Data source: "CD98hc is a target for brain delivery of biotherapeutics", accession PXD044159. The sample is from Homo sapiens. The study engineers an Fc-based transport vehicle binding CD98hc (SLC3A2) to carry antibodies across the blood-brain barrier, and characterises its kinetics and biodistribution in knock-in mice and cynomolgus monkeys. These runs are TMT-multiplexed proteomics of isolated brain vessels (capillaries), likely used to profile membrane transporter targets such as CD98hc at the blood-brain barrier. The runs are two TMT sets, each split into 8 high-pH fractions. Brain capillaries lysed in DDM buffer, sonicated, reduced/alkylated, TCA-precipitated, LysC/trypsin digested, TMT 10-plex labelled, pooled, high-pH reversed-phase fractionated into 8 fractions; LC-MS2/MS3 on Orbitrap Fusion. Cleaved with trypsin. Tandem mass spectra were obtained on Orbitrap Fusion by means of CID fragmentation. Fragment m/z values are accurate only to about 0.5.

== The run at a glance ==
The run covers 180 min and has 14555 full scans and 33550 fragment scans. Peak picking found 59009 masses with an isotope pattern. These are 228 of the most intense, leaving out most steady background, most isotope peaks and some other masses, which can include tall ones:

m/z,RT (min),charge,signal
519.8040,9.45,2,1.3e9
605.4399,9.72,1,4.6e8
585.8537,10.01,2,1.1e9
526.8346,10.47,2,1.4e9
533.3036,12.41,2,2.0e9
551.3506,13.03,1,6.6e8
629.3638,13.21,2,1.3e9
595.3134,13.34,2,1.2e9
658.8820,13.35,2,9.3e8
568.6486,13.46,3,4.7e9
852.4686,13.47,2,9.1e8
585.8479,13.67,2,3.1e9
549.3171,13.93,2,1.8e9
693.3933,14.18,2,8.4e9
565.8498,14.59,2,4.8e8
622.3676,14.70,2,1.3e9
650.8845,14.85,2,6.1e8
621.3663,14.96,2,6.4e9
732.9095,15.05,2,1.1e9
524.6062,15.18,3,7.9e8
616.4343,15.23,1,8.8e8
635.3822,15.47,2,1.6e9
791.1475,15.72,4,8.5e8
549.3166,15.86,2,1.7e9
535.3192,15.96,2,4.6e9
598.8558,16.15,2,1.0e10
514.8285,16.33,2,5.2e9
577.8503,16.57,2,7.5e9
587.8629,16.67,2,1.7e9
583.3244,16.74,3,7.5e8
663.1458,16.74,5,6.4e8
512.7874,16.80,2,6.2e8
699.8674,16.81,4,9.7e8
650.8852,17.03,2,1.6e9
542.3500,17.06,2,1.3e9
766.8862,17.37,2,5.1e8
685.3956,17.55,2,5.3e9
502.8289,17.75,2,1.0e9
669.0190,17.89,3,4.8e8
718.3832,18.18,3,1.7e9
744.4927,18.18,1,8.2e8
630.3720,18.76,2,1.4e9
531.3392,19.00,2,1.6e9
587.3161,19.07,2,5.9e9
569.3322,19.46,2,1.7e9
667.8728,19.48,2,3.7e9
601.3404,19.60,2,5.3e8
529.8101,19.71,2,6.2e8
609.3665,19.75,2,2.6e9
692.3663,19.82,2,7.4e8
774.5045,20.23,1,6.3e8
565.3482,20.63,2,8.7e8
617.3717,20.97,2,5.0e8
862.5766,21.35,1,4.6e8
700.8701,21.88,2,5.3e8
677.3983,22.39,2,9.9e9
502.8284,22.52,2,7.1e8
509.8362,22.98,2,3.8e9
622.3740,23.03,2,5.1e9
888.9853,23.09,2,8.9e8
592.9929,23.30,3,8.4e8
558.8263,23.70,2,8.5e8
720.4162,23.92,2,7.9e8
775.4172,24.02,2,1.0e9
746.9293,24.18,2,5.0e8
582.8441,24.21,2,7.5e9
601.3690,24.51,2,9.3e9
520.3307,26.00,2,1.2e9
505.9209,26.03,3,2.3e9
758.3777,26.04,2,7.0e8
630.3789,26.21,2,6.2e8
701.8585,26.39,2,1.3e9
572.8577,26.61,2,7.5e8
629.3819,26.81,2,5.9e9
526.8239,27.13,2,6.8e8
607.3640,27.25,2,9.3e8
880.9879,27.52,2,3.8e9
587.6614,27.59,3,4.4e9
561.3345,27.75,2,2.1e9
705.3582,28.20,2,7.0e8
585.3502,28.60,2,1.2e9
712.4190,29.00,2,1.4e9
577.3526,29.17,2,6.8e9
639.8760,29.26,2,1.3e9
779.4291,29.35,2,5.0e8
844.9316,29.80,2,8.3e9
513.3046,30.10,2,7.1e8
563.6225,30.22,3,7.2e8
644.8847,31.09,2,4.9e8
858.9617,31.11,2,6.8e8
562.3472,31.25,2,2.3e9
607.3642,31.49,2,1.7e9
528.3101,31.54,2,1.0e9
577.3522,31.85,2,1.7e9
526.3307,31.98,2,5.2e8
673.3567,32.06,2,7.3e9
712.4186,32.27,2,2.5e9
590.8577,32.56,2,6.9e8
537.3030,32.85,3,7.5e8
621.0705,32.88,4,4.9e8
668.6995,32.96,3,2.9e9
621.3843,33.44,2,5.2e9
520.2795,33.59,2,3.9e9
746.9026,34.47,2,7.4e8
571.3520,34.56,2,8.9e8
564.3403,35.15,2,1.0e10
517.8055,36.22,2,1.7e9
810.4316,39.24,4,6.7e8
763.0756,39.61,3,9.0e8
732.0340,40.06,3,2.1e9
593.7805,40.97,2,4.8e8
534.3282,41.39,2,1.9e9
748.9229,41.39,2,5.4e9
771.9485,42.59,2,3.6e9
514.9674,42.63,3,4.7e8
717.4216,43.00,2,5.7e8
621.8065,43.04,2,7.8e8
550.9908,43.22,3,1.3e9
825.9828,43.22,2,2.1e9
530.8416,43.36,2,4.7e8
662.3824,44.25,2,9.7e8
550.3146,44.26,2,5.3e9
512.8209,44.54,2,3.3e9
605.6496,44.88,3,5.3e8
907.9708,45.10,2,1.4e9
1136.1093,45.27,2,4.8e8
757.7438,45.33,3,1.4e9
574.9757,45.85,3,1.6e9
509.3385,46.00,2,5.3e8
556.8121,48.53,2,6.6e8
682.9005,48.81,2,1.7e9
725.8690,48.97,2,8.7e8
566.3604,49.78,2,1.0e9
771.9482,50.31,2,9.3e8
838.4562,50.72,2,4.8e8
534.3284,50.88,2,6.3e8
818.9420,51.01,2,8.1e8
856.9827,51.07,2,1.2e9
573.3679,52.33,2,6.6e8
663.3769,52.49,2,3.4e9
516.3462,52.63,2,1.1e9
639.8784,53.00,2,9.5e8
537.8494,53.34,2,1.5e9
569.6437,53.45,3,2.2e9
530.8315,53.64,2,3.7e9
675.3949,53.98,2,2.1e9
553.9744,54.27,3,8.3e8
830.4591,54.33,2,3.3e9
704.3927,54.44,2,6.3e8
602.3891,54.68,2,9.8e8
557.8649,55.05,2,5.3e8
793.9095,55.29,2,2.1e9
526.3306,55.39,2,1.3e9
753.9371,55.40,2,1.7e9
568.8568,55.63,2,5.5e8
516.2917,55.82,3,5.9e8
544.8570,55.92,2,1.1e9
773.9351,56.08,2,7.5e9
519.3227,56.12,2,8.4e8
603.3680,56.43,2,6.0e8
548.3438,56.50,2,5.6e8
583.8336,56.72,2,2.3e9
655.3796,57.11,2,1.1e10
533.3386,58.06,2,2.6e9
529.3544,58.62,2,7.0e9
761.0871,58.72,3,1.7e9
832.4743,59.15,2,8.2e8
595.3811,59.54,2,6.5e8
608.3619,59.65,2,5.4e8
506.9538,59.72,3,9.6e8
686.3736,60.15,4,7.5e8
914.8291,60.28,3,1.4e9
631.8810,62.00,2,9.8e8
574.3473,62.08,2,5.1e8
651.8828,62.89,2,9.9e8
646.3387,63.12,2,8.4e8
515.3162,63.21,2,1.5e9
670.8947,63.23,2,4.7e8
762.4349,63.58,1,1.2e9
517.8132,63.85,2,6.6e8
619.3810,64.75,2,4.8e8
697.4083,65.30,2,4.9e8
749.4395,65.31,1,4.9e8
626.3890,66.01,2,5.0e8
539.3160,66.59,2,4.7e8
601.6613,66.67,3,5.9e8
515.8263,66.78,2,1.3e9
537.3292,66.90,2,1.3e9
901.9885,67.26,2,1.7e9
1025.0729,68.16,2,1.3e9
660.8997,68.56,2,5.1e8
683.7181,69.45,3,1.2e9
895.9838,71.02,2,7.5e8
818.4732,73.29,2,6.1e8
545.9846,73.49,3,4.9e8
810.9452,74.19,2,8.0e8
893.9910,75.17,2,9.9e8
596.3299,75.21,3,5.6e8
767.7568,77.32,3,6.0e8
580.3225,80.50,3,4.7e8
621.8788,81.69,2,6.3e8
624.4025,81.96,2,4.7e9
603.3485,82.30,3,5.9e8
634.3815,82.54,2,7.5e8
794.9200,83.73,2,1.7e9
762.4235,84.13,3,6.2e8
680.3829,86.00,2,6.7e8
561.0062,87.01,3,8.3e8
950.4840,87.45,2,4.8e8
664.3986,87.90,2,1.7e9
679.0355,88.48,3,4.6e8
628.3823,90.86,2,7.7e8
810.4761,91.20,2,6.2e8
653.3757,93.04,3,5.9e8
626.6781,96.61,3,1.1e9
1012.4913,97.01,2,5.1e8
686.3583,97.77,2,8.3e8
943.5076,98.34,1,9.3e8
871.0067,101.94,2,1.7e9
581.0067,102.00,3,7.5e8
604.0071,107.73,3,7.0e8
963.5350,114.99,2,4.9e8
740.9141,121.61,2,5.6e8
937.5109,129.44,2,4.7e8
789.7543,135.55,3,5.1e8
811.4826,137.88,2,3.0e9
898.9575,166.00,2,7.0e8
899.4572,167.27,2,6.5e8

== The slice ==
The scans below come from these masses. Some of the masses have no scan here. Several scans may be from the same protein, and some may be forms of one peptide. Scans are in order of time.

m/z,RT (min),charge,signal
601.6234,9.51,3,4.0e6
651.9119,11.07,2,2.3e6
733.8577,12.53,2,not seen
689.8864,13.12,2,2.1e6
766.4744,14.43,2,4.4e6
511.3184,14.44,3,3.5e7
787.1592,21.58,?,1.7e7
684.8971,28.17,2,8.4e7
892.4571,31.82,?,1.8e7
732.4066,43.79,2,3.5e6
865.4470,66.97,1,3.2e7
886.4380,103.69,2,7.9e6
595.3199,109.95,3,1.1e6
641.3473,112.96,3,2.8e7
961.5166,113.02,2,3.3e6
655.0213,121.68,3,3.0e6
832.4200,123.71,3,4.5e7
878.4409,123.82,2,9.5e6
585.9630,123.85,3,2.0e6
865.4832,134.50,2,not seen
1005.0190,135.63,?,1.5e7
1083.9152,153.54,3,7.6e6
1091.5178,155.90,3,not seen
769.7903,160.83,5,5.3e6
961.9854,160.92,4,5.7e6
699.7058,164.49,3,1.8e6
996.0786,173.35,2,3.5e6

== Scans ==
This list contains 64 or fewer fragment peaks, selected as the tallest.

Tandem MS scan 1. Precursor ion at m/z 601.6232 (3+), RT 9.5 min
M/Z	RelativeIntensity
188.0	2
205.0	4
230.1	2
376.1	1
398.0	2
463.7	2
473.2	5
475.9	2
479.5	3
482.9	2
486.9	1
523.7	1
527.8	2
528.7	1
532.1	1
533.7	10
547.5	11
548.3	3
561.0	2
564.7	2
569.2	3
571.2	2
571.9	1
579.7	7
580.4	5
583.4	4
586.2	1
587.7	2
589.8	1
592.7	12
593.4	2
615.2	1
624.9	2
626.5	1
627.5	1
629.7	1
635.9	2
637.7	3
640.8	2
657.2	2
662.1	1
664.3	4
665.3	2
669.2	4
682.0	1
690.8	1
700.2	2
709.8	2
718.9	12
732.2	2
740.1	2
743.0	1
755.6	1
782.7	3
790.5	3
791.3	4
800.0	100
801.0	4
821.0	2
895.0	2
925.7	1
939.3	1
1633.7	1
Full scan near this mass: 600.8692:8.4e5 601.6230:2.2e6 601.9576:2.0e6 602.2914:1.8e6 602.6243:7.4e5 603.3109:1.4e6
Likeliest peptide: no peptide assigned

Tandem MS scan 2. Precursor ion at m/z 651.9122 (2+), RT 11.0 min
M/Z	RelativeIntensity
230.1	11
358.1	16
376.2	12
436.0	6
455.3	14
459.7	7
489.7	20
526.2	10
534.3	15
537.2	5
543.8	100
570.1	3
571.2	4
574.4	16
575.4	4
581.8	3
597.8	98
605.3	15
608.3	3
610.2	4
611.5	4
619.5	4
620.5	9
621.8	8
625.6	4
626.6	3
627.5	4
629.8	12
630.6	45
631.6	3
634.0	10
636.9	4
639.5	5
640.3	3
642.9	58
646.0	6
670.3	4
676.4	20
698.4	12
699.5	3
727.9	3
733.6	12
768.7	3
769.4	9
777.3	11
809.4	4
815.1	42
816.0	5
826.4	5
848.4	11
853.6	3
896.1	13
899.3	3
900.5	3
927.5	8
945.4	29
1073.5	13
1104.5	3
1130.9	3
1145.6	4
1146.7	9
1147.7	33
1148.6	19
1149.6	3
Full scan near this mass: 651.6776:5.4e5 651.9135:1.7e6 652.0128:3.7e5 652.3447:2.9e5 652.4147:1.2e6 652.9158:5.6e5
Likeliest peptide: K(tmt)PATAAGTK(tmt)
Confidence in the match: 98%
Also possible: -
Source protein: Histone H1.3 (H1-3, P16402)
Peak annotations: 358.1 [y1-H2O], 376.2 [y1], 455.3 [b2], 526.2 [b3], 534.3 [y3], 605.3 [y4], 610.2 [b4-NH3], 642.9 [precursor-H2O 2+], 670.3 [a5], 676.4 [y5], 698.4 [b5], 699.5 [b5 13C], 769.4 [b6], 777.3 [y6], 809.4 [b7-NH3], 826.4 [b7], 848.4 [y7], 927.5 [b8], 945.4 [y8]

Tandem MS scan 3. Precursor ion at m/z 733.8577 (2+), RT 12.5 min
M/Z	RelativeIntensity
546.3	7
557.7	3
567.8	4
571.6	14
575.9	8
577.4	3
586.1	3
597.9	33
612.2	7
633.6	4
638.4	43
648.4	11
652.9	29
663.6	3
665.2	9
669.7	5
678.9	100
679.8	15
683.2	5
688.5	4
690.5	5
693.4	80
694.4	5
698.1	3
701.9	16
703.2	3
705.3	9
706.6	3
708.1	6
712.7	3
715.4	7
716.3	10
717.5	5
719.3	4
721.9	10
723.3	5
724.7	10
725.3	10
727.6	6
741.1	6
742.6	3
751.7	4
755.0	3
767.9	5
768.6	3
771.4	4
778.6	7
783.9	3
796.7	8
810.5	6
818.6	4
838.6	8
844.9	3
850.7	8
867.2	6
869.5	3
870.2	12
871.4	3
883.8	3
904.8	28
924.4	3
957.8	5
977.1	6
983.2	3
Likeliest peptide: no reliable match

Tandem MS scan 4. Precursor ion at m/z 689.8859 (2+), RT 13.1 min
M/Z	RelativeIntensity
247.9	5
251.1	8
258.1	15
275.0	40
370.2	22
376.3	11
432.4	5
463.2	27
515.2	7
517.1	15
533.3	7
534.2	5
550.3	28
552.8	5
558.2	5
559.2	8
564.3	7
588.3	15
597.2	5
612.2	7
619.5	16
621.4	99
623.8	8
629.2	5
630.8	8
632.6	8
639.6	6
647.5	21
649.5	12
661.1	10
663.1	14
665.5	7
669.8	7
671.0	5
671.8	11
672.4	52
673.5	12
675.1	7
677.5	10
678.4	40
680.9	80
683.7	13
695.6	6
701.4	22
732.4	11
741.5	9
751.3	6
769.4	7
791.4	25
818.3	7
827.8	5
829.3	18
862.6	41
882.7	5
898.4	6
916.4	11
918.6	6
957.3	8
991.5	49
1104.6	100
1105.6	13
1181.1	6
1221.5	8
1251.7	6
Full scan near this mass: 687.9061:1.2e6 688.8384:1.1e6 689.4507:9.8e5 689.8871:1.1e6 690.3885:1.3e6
Likeliest peptide: HHLEALQSSK(tmt)
Confidence in the match: 99%
Also possible: -
Source protein: Amphiphysin (AMPH, P49418)
Peak annotations: 275.0 [b2], 370.2 [b3-H2O], 376.3 [y1], 463.2 [y2], 517.1 [b4], 533.3 [y3-NH3], 550.3 [y3], 552.8 [y8 2+], 588.3 [b5], 621.4 [y9 2+], 678.4 [y4], 680.9 [precursor-H2O 2+], 701.4 [b6], 791.4 [y5], 829.3 [b7], 862.6 [y6], 898.4 [b8-H2O], 916.4 [b8], 991.5 [y7], 1104.6 [y8], 1105.6 [y8 13C]

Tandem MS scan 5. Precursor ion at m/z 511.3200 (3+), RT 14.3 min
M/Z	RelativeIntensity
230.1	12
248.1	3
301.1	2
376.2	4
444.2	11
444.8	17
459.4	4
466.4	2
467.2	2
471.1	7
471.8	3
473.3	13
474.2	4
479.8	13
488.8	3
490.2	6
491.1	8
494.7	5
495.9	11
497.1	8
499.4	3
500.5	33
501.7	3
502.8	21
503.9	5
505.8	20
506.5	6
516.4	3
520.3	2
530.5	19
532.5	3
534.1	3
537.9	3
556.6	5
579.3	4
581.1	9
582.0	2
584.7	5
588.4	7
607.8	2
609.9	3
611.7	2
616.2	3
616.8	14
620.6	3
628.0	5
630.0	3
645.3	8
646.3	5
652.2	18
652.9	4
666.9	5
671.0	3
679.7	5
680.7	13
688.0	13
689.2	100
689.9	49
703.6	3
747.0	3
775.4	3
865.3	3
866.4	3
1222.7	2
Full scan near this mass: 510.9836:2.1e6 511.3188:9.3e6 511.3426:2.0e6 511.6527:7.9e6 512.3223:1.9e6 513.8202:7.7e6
Likeliest peptide: (tmt)-AASGEGK(tmt)PK(tmt)
Confidence in the match: 99%
Also possible: -
Source protein: Histone H1.3 (H1-3, P16402)
Peak annotations: 230.1 [b3 2+], 301.1 [b1], 376.2 [y1], 444.8 [y4 2+], 459.4 [b3], 473.3 [y2], 474.2 [y2 13C], 516.4 [b4], 530.5 [b7 2+], 581.1 [y7 2+], 616.8 [y8 2+], 645.3 [b5]

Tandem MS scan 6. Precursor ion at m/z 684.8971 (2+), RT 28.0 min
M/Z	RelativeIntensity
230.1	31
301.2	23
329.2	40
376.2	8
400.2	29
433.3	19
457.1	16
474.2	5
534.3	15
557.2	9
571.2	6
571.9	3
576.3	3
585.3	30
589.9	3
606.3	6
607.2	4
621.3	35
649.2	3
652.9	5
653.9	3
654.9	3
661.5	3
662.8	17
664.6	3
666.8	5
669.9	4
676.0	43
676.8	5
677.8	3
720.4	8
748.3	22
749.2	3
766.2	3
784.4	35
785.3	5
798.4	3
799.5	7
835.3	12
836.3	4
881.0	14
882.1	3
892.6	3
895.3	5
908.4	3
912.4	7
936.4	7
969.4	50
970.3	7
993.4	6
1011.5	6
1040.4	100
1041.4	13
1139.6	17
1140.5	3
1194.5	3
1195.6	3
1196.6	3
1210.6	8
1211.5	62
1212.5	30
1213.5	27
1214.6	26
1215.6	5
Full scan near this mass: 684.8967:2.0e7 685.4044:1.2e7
Likeliest peptide: (tmt)-VAGQYSTGK(tmt)
Confidence in the match: 99%
Also possible: -
Source protein: EH domain-containing protein 2 (EHD2, Q9NZN4)
Peak annotations: 301.2 [a1], 329.2 [b1], 376.2 [y1], 400.2 [b2], 433.3 [y2], 457.1 [b3], 534.3 [y3], 557.2 [a4], 585.3 [b4], 621.3 [y4], 676.0 [precursor-H2O 2+], 720.4 [a5], 748.3 [b5], 749.2 [b5 13C], 784.4 [y5], 785.3 [y5 13C], 835.3 [b6], 836.3 [b6 13C], 908.4 [a7], 912.4 [y6], 936.4 [b7], 969.4 [y7], 970.3 [y7 13C], 993.4 [b8], 1040.4 [y8], 1041.4 [y8 13C]

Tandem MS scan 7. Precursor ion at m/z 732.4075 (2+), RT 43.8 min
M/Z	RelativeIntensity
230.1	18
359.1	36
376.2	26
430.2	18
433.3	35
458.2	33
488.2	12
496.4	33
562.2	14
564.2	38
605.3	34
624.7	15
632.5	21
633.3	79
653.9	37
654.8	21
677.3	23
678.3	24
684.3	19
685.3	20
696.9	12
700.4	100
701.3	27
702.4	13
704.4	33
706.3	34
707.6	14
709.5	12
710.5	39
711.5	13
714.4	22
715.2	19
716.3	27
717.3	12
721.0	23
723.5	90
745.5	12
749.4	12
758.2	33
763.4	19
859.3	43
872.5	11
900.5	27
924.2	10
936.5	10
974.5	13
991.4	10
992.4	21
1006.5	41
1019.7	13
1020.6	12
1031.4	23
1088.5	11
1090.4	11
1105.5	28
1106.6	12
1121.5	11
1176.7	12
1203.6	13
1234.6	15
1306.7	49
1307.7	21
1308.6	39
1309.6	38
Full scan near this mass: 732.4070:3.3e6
Likeliest peptide: (tmt)-EVFTGHMGK(tmt)
Confidence in the match: 99%
Also possible: -
Source protein: ATP synthase F(1) complex subunit beta, mitochondrial (ATP5F1B, P06576)
Peak annotations: 359.1 [b1], 376.2 [y1], 430.2 [a2], 433.3 [y2], 458.2 [b2], 564.2 [y3], 605.3 [b3], 678.3 [a4], 701.3 [y4], 702.4 [y4 13C], 706.3 [b4], 723.5 [precursor-H2O 2+], 758.2 [y5], 763.4 [b5], 859.3 [y6], 900.5 [b6], 1006.5 [y7], 1031.4 [b7], 1088.5 [b8], 1105.5 [y8], 1106.6 [y8 13C]

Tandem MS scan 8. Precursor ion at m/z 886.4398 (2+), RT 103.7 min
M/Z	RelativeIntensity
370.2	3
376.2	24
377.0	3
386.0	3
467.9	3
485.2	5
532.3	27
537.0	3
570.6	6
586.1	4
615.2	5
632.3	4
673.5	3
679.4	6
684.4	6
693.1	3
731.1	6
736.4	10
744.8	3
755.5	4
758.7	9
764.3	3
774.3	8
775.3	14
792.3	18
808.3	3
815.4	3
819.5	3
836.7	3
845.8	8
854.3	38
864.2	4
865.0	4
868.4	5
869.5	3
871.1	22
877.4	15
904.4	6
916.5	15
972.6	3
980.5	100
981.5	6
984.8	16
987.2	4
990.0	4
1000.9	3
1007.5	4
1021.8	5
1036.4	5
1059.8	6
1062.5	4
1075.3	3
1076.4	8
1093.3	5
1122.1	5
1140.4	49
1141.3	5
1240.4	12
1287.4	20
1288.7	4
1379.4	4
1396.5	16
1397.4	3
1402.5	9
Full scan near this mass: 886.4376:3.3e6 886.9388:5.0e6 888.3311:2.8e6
Likeliest peptide: VGVNDFC(cam)PM(ox)GFGVK(tmt)
Confidence in the match: 55%
Also possible: VGVNDFC(cam)P(ox)MGFGVK(tmt) [40%]
These differ only in where the modification sits.
Source protein: Biglycan (BGN, P21810)
Peak annotations for the leading candidate: 370.2 [b4], 376.2 [y1], 377.0 [y1 13C], 485.2 [b5], 532.3 [y3], 615.2 [b6-NH3], 632.3 [b6], 679.4 [y4], 736.4 [y5], 758.7 [y11 2+], 774.3 [b7-H2O], 775.3 [b7-NH3], 792.3 [b7], 808.3 [y12 2+], 877.4 [precursor-H2O 2+], 980.5 [y7], 981.5 [y7 13C], 1036.4 [b9], 1075.3 [b10-H2O], 1076.4 [b10-NH3], 1093.3 [b10], 1140.4 [y8], 1141.3 [y8 13C], 1240.4 [b11], 1287.4 [y9], 1379.4 [b13-NH3], 1396.5 [b13], 1397.4 [b13 13C], 1402.5 [y10]

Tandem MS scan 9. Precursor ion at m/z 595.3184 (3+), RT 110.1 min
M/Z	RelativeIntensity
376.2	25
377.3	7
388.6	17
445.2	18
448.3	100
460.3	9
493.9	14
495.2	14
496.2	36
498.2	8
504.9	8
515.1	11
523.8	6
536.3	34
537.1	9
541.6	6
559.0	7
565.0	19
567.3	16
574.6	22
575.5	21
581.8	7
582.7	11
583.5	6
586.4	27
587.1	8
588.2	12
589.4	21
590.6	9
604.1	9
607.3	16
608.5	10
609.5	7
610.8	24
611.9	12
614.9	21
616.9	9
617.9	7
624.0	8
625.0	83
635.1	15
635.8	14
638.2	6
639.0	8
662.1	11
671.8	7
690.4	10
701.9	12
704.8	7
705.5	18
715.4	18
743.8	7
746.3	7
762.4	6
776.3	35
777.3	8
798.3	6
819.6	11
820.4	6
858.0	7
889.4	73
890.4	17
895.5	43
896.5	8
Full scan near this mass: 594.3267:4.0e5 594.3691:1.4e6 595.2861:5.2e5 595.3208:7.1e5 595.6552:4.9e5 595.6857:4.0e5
Likeliest peptide: (tmt)-DC(cam)SIALPYVC(cam)K(tmt)
Confidence in the match: 99%
Also possible: -
Source protein: C-type mannose receptor 2 (MRC2, Q9UBG0)
Peak annotations: 376.2 [y1], 377.3 [y1 13C], 388.6 [b5 2+], 445.2 [b6 2+], 448.3 [y5 2+], 493.9 [b7 2+], 504.9 [y6 2+], 536.3 [y2], 537.1 [y2 13C], 589.4 [precursor-H2O 3+], 625.0 [b9 2+], 704.8 [b10 2+], 776.3 [b5], 777.3 [b5 13C], 889.4 [b6], 890.4 [b6 13C], 895.5 [y5], 896.5 [y5 13C]

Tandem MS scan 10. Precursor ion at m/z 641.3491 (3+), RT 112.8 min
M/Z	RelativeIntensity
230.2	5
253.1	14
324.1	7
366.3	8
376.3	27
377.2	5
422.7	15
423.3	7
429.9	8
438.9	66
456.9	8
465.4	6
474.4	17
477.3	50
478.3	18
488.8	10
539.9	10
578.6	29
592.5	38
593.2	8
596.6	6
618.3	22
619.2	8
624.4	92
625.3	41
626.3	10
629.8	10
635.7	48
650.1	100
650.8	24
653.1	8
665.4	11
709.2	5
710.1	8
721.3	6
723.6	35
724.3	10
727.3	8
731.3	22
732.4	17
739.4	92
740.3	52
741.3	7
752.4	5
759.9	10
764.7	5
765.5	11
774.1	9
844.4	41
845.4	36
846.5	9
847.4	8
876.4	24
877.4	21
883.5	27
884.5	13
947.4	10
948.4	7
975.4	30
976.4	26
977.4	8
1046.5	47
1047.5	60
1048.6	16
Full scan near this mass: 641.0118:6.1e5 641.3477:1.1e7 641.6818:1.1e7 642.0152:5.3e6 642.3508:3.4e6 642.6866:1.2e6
Likeliest peptide: (tmt)-MQELLMAHDFTK(tmt)
Confidence in the match: 99%
Also possible: -
Source protein: EH domain-containing protein 2 (EHD2, Q9NZN4)
Peak annotations: 376.3 [y1], 377.2 [y1 13C], 438.9 [y5 2+], 465.4 [y6-H2O 2+], 474.4 [y6 2+], 477.3 [y2], 478.3 [y2 13C], 539.9 [y7 2+], 592.5 [b8 2+], 618.3 [b3], 619.2 [b3 13C], 624.4 [y3], 625.3 [y3 13C], 650.1 [b9 2+], 653.1 [y9 2+], 721.3 [y4-H2O], 723.6 [b10 2+], 731.3 [b4], 739.4 [y4], 740.3 [y4 13C], 764.7 [b11-H2O 2+], 774.1 [b11 2+], 844.4 [b5], 876.4 [y5], 947.4 [y6], 948.4 [y6 13C], 975.4 [b6], 1046.5 [b7]

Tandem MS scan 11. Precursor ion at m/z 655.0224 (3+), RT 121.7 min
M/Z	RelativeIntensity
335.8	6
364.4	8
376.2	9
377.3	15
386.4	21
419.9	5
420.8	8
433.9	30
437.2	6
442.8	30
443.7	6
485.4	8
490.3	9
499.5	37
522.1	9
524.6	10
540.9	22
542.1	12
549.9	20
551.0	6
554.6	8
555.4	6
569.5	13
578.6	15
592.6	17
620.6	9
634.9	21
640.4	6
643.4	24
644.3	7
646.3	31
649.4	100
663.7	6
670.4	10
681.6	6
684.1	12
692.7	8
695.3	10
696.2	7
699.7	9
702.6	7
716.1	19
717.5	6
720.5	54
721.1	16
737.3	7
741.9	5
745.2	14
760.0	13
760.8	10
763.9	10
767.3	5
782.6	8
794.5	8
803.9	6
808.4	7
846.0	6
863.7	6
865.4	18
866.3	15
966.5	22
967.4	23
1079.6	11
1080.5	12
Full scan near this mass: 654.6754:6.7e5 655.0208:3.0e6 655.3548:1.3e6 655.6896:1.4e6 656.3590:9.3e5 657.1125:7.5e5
Likeliest peptide: (tmt)-MATHTLITGLEEYVR
Confidence in the match: 99%
Also possible: -
Source protein: Large proline-rich protein BAG6 (BAG6, P46379)
Peak annotations: 335.8 [b4 2+], 386.4 [b5 2+], 437.2 [y3], 442.8 [b6 2+], 490.3 [b7-H2O 2+], 499.5 [b7 2+], 549.9 [b8 2+], 569.5 [b9-H2O 2+], 578.6 [b9 2+], 634.9 [b10 2+], 649.4 [precursor-H2O 3+], 670.4 [b4], 695.3 [y5], 699.7 [b11 2+], 716.1 [y12 2+], 763.9 [b12 2+], 808.4 [y6], 865.4 [y7], 966.5 [y8], 1079.6 [y9]

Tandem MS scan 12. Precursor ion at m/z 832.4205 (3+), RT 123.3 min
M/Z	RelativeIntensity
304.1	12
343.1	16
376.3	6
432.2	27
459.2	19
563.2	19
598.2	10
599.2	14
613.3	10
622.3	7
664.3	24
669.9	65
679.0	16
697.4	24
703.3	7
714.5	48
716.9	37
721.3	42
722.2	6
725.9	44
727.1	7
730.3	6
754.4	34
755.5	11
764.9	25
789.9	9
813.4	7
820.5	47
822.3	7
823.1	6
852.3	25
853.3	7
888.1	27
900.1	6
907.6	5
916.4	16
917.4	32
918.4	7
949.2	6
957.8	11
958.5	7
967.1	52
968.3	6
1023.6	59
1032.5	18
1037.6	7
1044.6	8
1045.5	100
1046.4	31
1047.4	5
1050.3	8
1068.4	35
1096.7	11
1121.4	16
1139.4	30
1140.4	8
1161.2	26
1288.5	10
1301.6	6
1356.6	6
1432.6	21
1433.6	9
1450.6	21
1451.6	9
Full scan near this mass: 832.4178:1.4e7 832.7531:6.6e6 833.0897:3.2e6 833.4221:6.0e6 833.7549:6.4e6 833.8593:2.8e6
Likeliest peptide: (tmt)-IPSAVGYQPTLATDMGTMQER
Confidence in the match: 99%
Also possible: -
Source protein: ATP synthase F(1) complex subunit beta, mitochondrial (ATP5F1B, P06576)
Peak annotations: 304.1 [y2], 343.1 [b1], 432.2 [y3], 459.2 [b7 2+], 563.2 [y4], 598.2 [b4], 613.3 [b10-H2O 2+], 622.3 [b10 2+], 664.3 [y5], 669.9 [b11-H2O 2+], 679.0 [b11 2+], 697.4 [b5], 703.3 [y6-H2O], 714.5 [b12 2+], 716.9 [y13-H2O 2+], 721.3 [y6], 722.2 [y6 13C], 725.9 [y13 2+], 754.4 [b6], 755.5 [b6 13C], 764.9 [b13 2+], 789.9 [y14 2+], 813.4 [b14-H2O 2+], 822.3 [b14 2+], 852.3 [y7], 853.3 [y7 13C], 888.1 [b15 2+], 900.1 [y16 2+], 907.6 [b16-H2O 2+], 916.4 [b16 2+], 917.4 [b7], 918.4 [b7 13C], 967.1 [b17 2+], 1023.6 [b18-H2O 2+], 1032.5 [b18 2+], 1045.5 [b8], 1046.4 [b8 13C], 1050.3 [y9-H2O], 1068.4 [y9], 1096.7 [b19 2+], 1139.4 [y10], 1140.4 [y10 13C], 1161.2 [b20 2+], 1356.6 [b11], 1432.6 [y13-H2O], 1433.6 [y13-H2O 13C], 1450.6 [y13], 1451.6 [y13 13C]

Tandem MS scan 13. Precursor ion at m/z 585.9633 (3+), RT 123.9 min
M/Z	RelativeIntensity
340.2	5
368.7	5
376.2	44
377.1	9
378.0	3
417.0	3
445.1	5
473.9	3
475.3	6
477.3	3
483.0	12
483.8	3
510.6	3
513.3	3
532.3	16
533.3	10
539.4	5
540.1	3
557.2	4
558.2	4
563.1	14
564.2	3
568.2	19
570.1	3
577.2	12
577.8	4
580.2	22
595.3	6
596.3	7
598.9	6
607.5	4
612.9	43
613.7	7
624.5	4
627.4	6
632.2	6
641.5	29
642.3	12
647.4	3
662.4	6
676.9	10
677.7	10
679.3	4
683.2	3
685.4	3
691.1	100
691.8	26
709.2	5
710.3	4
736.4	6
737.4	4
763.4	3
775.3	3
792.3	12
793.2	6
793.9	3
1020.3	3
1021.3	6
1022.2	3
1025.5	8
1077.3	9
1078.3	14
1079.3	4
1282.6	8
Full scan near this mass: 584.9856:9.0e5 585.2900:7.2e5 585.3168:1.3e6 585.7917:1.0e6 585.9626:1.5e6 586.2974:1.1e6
Likeliest peptide: VGVNDFC(cam)PMGFGVK(tmt)
Confidence in the match: 99%
Also possible: -
Source protein: Biglycan (BGN, P21810)
Peak annotations: 340.2 [y4 2+], 368.7 [y5 2+], 376.2 [y1], 377.1 [y1 13C], 445.1 [b8 2+], 475.3 [y2], 483.0 [y7 2+], 532.3 [y3], 563.1 [y8 2+], 580.2 [precursor-H2O 3+], 612.9 [b11 2+], 632.2 [b6], 641.5 [b12 2+], 691.1 [b13 2+], 736.4 [y5], 775.3 [b7-NH3], 792.3 [b7], 793.2 [b7 13C], 1077.3 [b10]

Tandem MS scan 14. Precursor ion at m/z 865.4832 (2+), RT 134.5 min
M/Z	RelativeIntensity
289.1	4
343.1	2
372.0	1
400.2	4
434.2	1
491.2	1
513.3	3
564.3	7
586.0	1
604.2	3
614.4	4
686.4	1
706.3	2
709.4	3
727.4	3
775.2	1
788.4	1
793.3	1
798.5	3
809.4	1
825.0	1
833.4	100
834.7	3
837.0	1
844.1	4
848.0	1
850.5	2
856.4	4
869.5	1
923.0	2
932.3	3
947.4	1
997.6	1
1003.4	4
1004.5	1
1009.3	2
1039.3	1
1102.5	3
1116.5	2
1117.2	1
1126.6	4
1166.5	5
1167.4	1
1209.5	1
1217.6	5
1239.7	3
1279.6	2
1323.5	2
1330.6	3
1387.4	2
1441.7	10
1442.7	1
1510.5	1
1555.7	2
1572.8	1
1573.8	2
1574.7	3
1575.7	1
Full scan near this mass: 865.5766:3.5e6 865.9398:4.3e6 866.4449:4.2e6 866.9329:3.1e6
Likeliest peptide: (tmt)-GLITIAAQELSDNR
Confidence in the match: 99%
Also possible: -
Source protein: Copine-2 (CPNE2, Q96FN4)
Peak annotations: 289.1 [y2], 400.2 [b2], 491.2 [y4], 513.3 [b3], 604.2 [y5], 614.4 [b4], 709.4 [b5-H2O], 727.4 [b5], 798.5 [b6], 856.4 [precursor-H2O 2+], 932.3 [y8], 997.6 [b8], 1003.4 [y9], 1004.5 [y9 13C], 1126.6 [b9], 1217.6 [y11], 1239.7 [b10], 1330.6 [y12], 1441.7 [b12], 1442.7 [b12 13C], 1555.7 [b13]

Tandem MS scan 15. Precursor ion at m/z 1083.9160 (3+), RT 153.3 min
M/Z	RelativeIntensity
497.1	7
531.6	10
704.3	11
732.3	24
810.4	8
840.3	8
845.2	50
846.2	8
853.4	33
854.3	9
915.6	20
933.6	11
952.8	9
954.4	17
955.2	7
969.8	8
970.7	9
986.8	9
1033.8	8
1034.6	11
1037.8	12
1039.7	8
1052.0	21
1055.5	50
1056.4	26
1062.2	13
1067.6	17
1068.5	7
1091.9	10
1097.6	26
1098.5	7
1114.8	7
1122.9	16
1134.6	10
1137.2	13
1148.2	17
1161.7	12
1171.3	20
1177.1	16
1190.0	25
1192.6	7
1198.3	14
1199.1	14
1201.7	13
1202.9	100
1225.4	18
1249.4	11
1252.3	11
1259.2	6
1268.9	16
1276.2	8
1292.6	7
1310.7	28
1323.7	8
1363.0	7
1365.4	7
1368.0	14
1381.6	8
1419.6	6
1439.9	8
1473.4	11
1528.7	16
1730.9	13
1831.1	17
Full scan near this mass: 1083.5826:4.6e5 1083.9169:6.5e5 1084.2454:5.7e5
Likeliest peptide: none found

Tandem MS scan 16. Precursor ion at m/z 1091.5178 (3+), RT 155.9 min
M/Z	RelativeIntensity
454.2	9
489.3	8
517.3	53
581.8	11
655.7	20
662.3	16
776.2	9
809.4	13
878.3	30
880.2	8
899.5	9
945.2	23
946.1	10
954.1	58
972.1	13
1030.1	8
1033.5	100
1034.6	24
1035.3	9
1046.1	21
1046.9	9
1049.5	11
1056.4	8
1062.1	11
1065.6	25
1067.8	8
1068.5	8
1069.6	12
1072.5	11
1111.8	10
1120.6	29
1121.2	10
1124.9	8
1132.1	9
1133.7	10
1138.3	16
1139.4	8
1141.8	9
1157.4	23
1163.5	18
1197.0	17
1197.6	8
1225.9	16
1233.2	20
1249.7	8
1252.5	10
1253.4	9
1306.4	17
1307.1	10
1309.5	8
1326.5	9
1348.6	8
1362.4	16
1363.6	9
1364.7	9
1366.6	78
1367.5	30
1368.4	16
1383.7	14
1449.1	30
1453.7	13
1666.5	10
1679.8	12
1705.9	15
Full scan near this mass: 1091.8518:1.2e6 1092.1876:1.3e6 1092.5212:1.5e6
Likeliest peptide: (tmt)-NM(ox)NC(cam)IEMGGNPLENSGFEPGAFDGLK(tmt)
Confidence in the match: 75%
Also possible: (tmt)-NMNC(cam)IEM(ox)GGNPLENSGFEPGAFDGLK(tmt) [15%]
These differ only in where the modification sits.
Source protein: Biglycan (BGN, P21810)
Peak annotations for the leading candidate: 489.3 [y2], 517.3 [y8 2+], 581.8 [y9 2+], 878.3 [b5], 954.1 [y16 2+ or b15 2+], 1033.5 [y8], 1034.6 [y8 13C], 1046.9 [b17-H2O 2+], 1056.4 [b17 2+], 1068.5 [y19 2+], 1120.6 [b18 2+], 1133.7 [y20 2+], 1138.3 [b7], 1139.4 [b7 13C], 1197.6 [b20 2+], 1233.2 [b21 2+], 1252.5 [b9], 1253.4 [b9 13C], 1306.4 [b22 2+], 1309.5 [y10], 1348.6 [b10-H2O or y11-H2O], 1366.6 [y11 or b10], 1383.7 [b24-H2O 2+], 1449.1 [b25 2+], 1453.7 [y12]

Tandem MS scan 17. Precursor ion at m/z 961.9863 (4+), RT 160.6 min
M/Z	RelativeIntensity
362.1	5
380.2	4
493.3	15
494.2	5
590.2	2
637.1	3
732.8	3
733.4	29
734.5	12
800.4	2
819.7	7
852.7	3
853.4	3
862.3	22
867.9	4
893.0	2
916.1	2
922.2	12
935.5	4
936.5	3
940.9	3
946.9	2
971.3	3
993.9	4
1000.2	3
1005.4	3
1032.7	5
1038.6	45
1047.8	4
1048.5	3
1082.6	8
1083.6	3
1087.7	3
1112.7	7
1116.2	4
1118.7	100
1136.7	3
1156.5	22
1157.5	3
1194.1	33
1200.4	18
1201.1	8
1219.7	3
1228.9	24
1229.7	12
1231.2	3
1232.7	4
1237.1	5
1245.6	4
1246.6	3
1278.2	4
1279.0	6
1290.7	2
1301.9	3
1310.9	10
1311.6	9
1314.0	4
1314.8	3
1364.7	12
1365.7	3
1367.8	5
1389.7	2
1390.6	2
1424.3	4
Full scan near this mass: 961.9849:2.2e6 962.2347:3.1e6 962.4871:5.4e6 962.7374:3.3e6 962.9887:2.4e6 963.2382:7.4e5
Likeliest peptide: HELLPSVNDITAVGPAHFYATNDHYFSDPFLK(tmt)
Confidence in the match: 99%
Also possible: -
Source protein: Serum paraoxonase/arylesterase 2 (PON2, Q15165)
Peak annotations: 362.1 [b3-H2O], 380.2 [b3], 493.3 [b4], 494.2 [b4 13C], 733.4 [y4], 734.5 [y4 13C], 922.2 [b25 3+], 935.5 [y6], 1005.4 [b9], 1038.6 [b28 3+], 1082.6 [y7], 1083.6 [y7 13C], 1116.2 [y16 2+], 1118.7 [b10], 1200.4 [y18 2+], 1228.9 [y19 2+], 1245.6 [y8], 1246.6 [y8 13C], 1278.2 [y20 2+], 1290.7 [b12], 1389.7 [b13], 1390.6 [b13 13C]

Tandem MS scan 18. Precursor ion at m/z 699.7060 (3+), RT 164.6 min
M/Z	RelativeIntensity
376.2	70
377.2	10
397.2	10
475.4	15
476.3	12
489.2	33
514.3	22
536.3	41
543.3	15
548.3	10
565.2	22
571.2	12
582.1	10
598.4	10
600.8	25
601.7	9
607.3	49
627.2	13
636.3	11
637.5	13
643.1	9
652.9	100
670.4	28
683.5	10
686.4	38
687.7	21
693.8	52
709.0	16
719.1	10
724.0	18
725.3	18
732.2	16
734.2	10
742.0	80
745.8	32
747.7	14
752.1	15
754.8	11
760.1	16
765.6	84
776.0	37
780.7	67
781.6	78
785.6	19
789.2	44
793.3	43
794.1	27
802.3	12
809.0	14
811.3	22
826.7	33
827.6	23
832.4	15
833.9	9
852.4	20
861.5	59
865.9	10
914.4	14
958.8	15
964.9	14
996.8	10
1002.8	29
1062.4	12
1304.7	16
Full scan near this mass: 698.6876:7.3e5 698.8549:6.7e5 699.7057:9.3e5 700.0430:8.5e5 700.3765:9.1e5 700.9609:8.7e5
Likeliest peptide: (tmt)-LVDVEELNYWAC(cam)K(tmt)
Confidence in the match: 99%
Also possible: -
Source protein: Long-chain-fatty-acid--CoA ligase 6 (ACSL6, Q9UKU0)
Peak annotations: 376.2 [y1], 377.2 [y1 13C], 397.2 [y4 2+], 514.3 [b7 2+], 536.3 [y2], 571.2 [b8 2+], 607.3 [y3], 652.9 [b9 2+], 693.8 [precursor-H2O 3+], 745.8 [b10 2+], 781.6 [b11 2+], 793.3 [y4], 794.1 [y4 13C], 861.5 [b12 2+], 914.4 [b6], 1304.7 [b9]

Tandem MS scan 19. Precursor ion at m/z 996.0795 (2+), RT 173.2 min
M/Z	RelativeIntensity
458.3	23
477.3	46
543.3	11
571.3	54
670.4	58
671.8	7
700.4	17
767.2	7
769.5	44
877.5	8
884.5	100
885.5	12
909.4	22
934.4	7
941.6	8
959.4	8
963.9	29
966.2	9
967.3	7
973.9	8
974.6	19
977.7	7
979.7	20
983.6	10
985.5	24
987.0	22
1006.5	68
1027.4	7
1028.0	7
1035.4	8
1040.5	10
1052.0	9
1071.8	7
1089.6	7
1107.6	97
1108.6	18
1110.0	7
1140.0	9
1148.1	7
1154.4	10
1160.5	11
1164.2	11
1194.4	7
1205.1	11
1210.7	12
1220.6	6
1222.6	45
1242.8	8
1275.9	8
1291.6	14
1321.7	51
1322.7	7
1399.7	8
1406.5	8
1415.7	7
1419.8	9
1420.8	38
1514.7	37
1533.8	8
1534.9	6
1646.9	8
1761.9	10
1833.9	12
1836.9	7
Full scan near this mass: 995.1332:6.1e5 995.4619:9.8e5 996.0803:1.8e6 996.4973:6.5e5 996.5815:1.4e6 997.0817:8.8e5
Likeliest peptide: (tmt)-DLLVVDTPGLFDTK(tmt)
Confidence in the match: 99%
Also possible: -
Source protein: GTPase IMAP family member 7 (GIMAP7, Q8NHV1)
Peak annotations: 458.3 [b2], 477.3 [y2], 543.3 [a3], 571.3 [b3], 670.4 [b4], 769.5 [b5], 884.5 [b6], 885.5 [b6 13C], 909.4 [y6], 985.5 [b7], 987.0 [precursor-H2O 2+], 1006.5 [y7], 1089.6 [y8-H2O], 1107.6 [y8], 1108.6 [y8 13C], 1222.6 [y9], 1321.7 [y10], 1322.7 [y10 13C], 1399.7 [b11], 1420.8 [y11], 1514.7 [b12], 1533.8 [y12], 1534.9 [y12 13C], 1646.9 [y13]

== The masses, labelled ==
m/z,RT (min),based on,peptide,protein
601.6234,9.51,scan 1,unknown,-
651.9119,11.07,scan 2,K(tmt)PATAAGTK(tmt),H1-3
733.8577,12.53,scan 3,unknown,-
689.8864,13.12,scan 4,HHLEALQSSK(tmt),AMPH
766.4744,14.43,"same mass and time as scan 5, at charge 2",(tmt)-AASGEGK(tmt)PK(tmt),H1-3
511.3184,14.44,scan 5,(tmt)-AASGEGK(tmt)PK(tmt),H1-3
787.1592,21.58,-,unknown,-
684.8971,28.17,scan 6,(tmt)-VAGQYSTGK(tmt),EHD2
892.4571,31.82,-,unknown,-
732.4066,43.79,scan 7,(tmt)-EVFTGHMGK(tmt),ATP5F1B
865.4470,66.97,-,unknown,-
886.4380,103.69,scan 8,VGVNDFC(cam)PM(ox)GFGVK(tmt) (site uncertain),BGN
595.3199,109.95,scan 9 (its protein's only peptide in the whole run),(tmt)-DC(cam)SIALPYVC(cam)K(tmt),MRC2 (rests on one peptide)
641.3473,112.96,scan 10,(tmt)-MQELLMAHDFTK(tmt),EHD2
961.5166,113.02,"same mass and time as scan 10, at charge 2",(tmt)-MQELLMAHDFTK(tmt),EHD2
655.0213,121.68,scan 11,(tmt)-MATHTLITGLEEYVR,BAG6
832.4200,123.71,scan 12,(tmt)-IPSAVGYQPTLATDMGTMQER,ATP5F1B
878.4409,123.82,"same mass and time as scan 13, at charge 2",VGVNDFC(cam)PMGFGVK(tmt),BGN
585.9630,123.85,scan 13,VGVNDFC(cam)PMGFGVK(tmt),BGN
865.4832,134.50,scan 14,(tmt)-GLITIAAQELSDNR,CPNE2
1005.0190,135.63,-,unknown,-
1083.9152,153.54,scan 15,unknown,-
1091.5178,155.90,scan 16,(tmt)-NM(ox)NC(cam)IEMGGNPLENSGFEPGAFDGLK(tmt) (site uncertain),BGN
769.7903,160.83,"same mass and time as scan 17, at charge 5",HELLPSVNDITAVGPAHFYATNDHYFSDPFLK(tmt),PON2
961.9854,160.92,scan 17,HELLPSVNDITAVGPAHFYATNDHYFSDPFLK(tmt),PON2
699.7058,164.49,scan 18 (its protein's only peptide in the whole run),(tmt)-LVDVEELNYWAC(cam)K(tmt),ACSL6 (rests on one peptide)
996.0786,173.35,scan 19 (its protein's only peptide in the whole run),(tmt)-DLLVVDTPGLFDTK(tmt),GIMAP7 (rests on one peptide)

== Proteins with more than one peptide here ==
- Scans 2 and 5: 2 peptides of Histone H1.3 (H1-3, P16402). These scans cover residues 112-120 and 161-169 of its 221 residues.
- Scans 6 and 10: 2 peptides of EH domain-containing protein 2 (EHD2, Q9NZN4). These scans cover residues 63-71 and 359-370 of its 543 residues.
- Scans 7 and 12: 2 peptides of ATP synthase F(1) complex subunit beta, mitochondrial (ATP5F1B, P06576). These scans cover residues 325-345 and 472-480 of its 529 residues.
- Scans 8, 13 and 16: 2 peptides of Biglycan (BGN, P21810). These scans cover residues 184-209 and 315-328 of its 368 residues.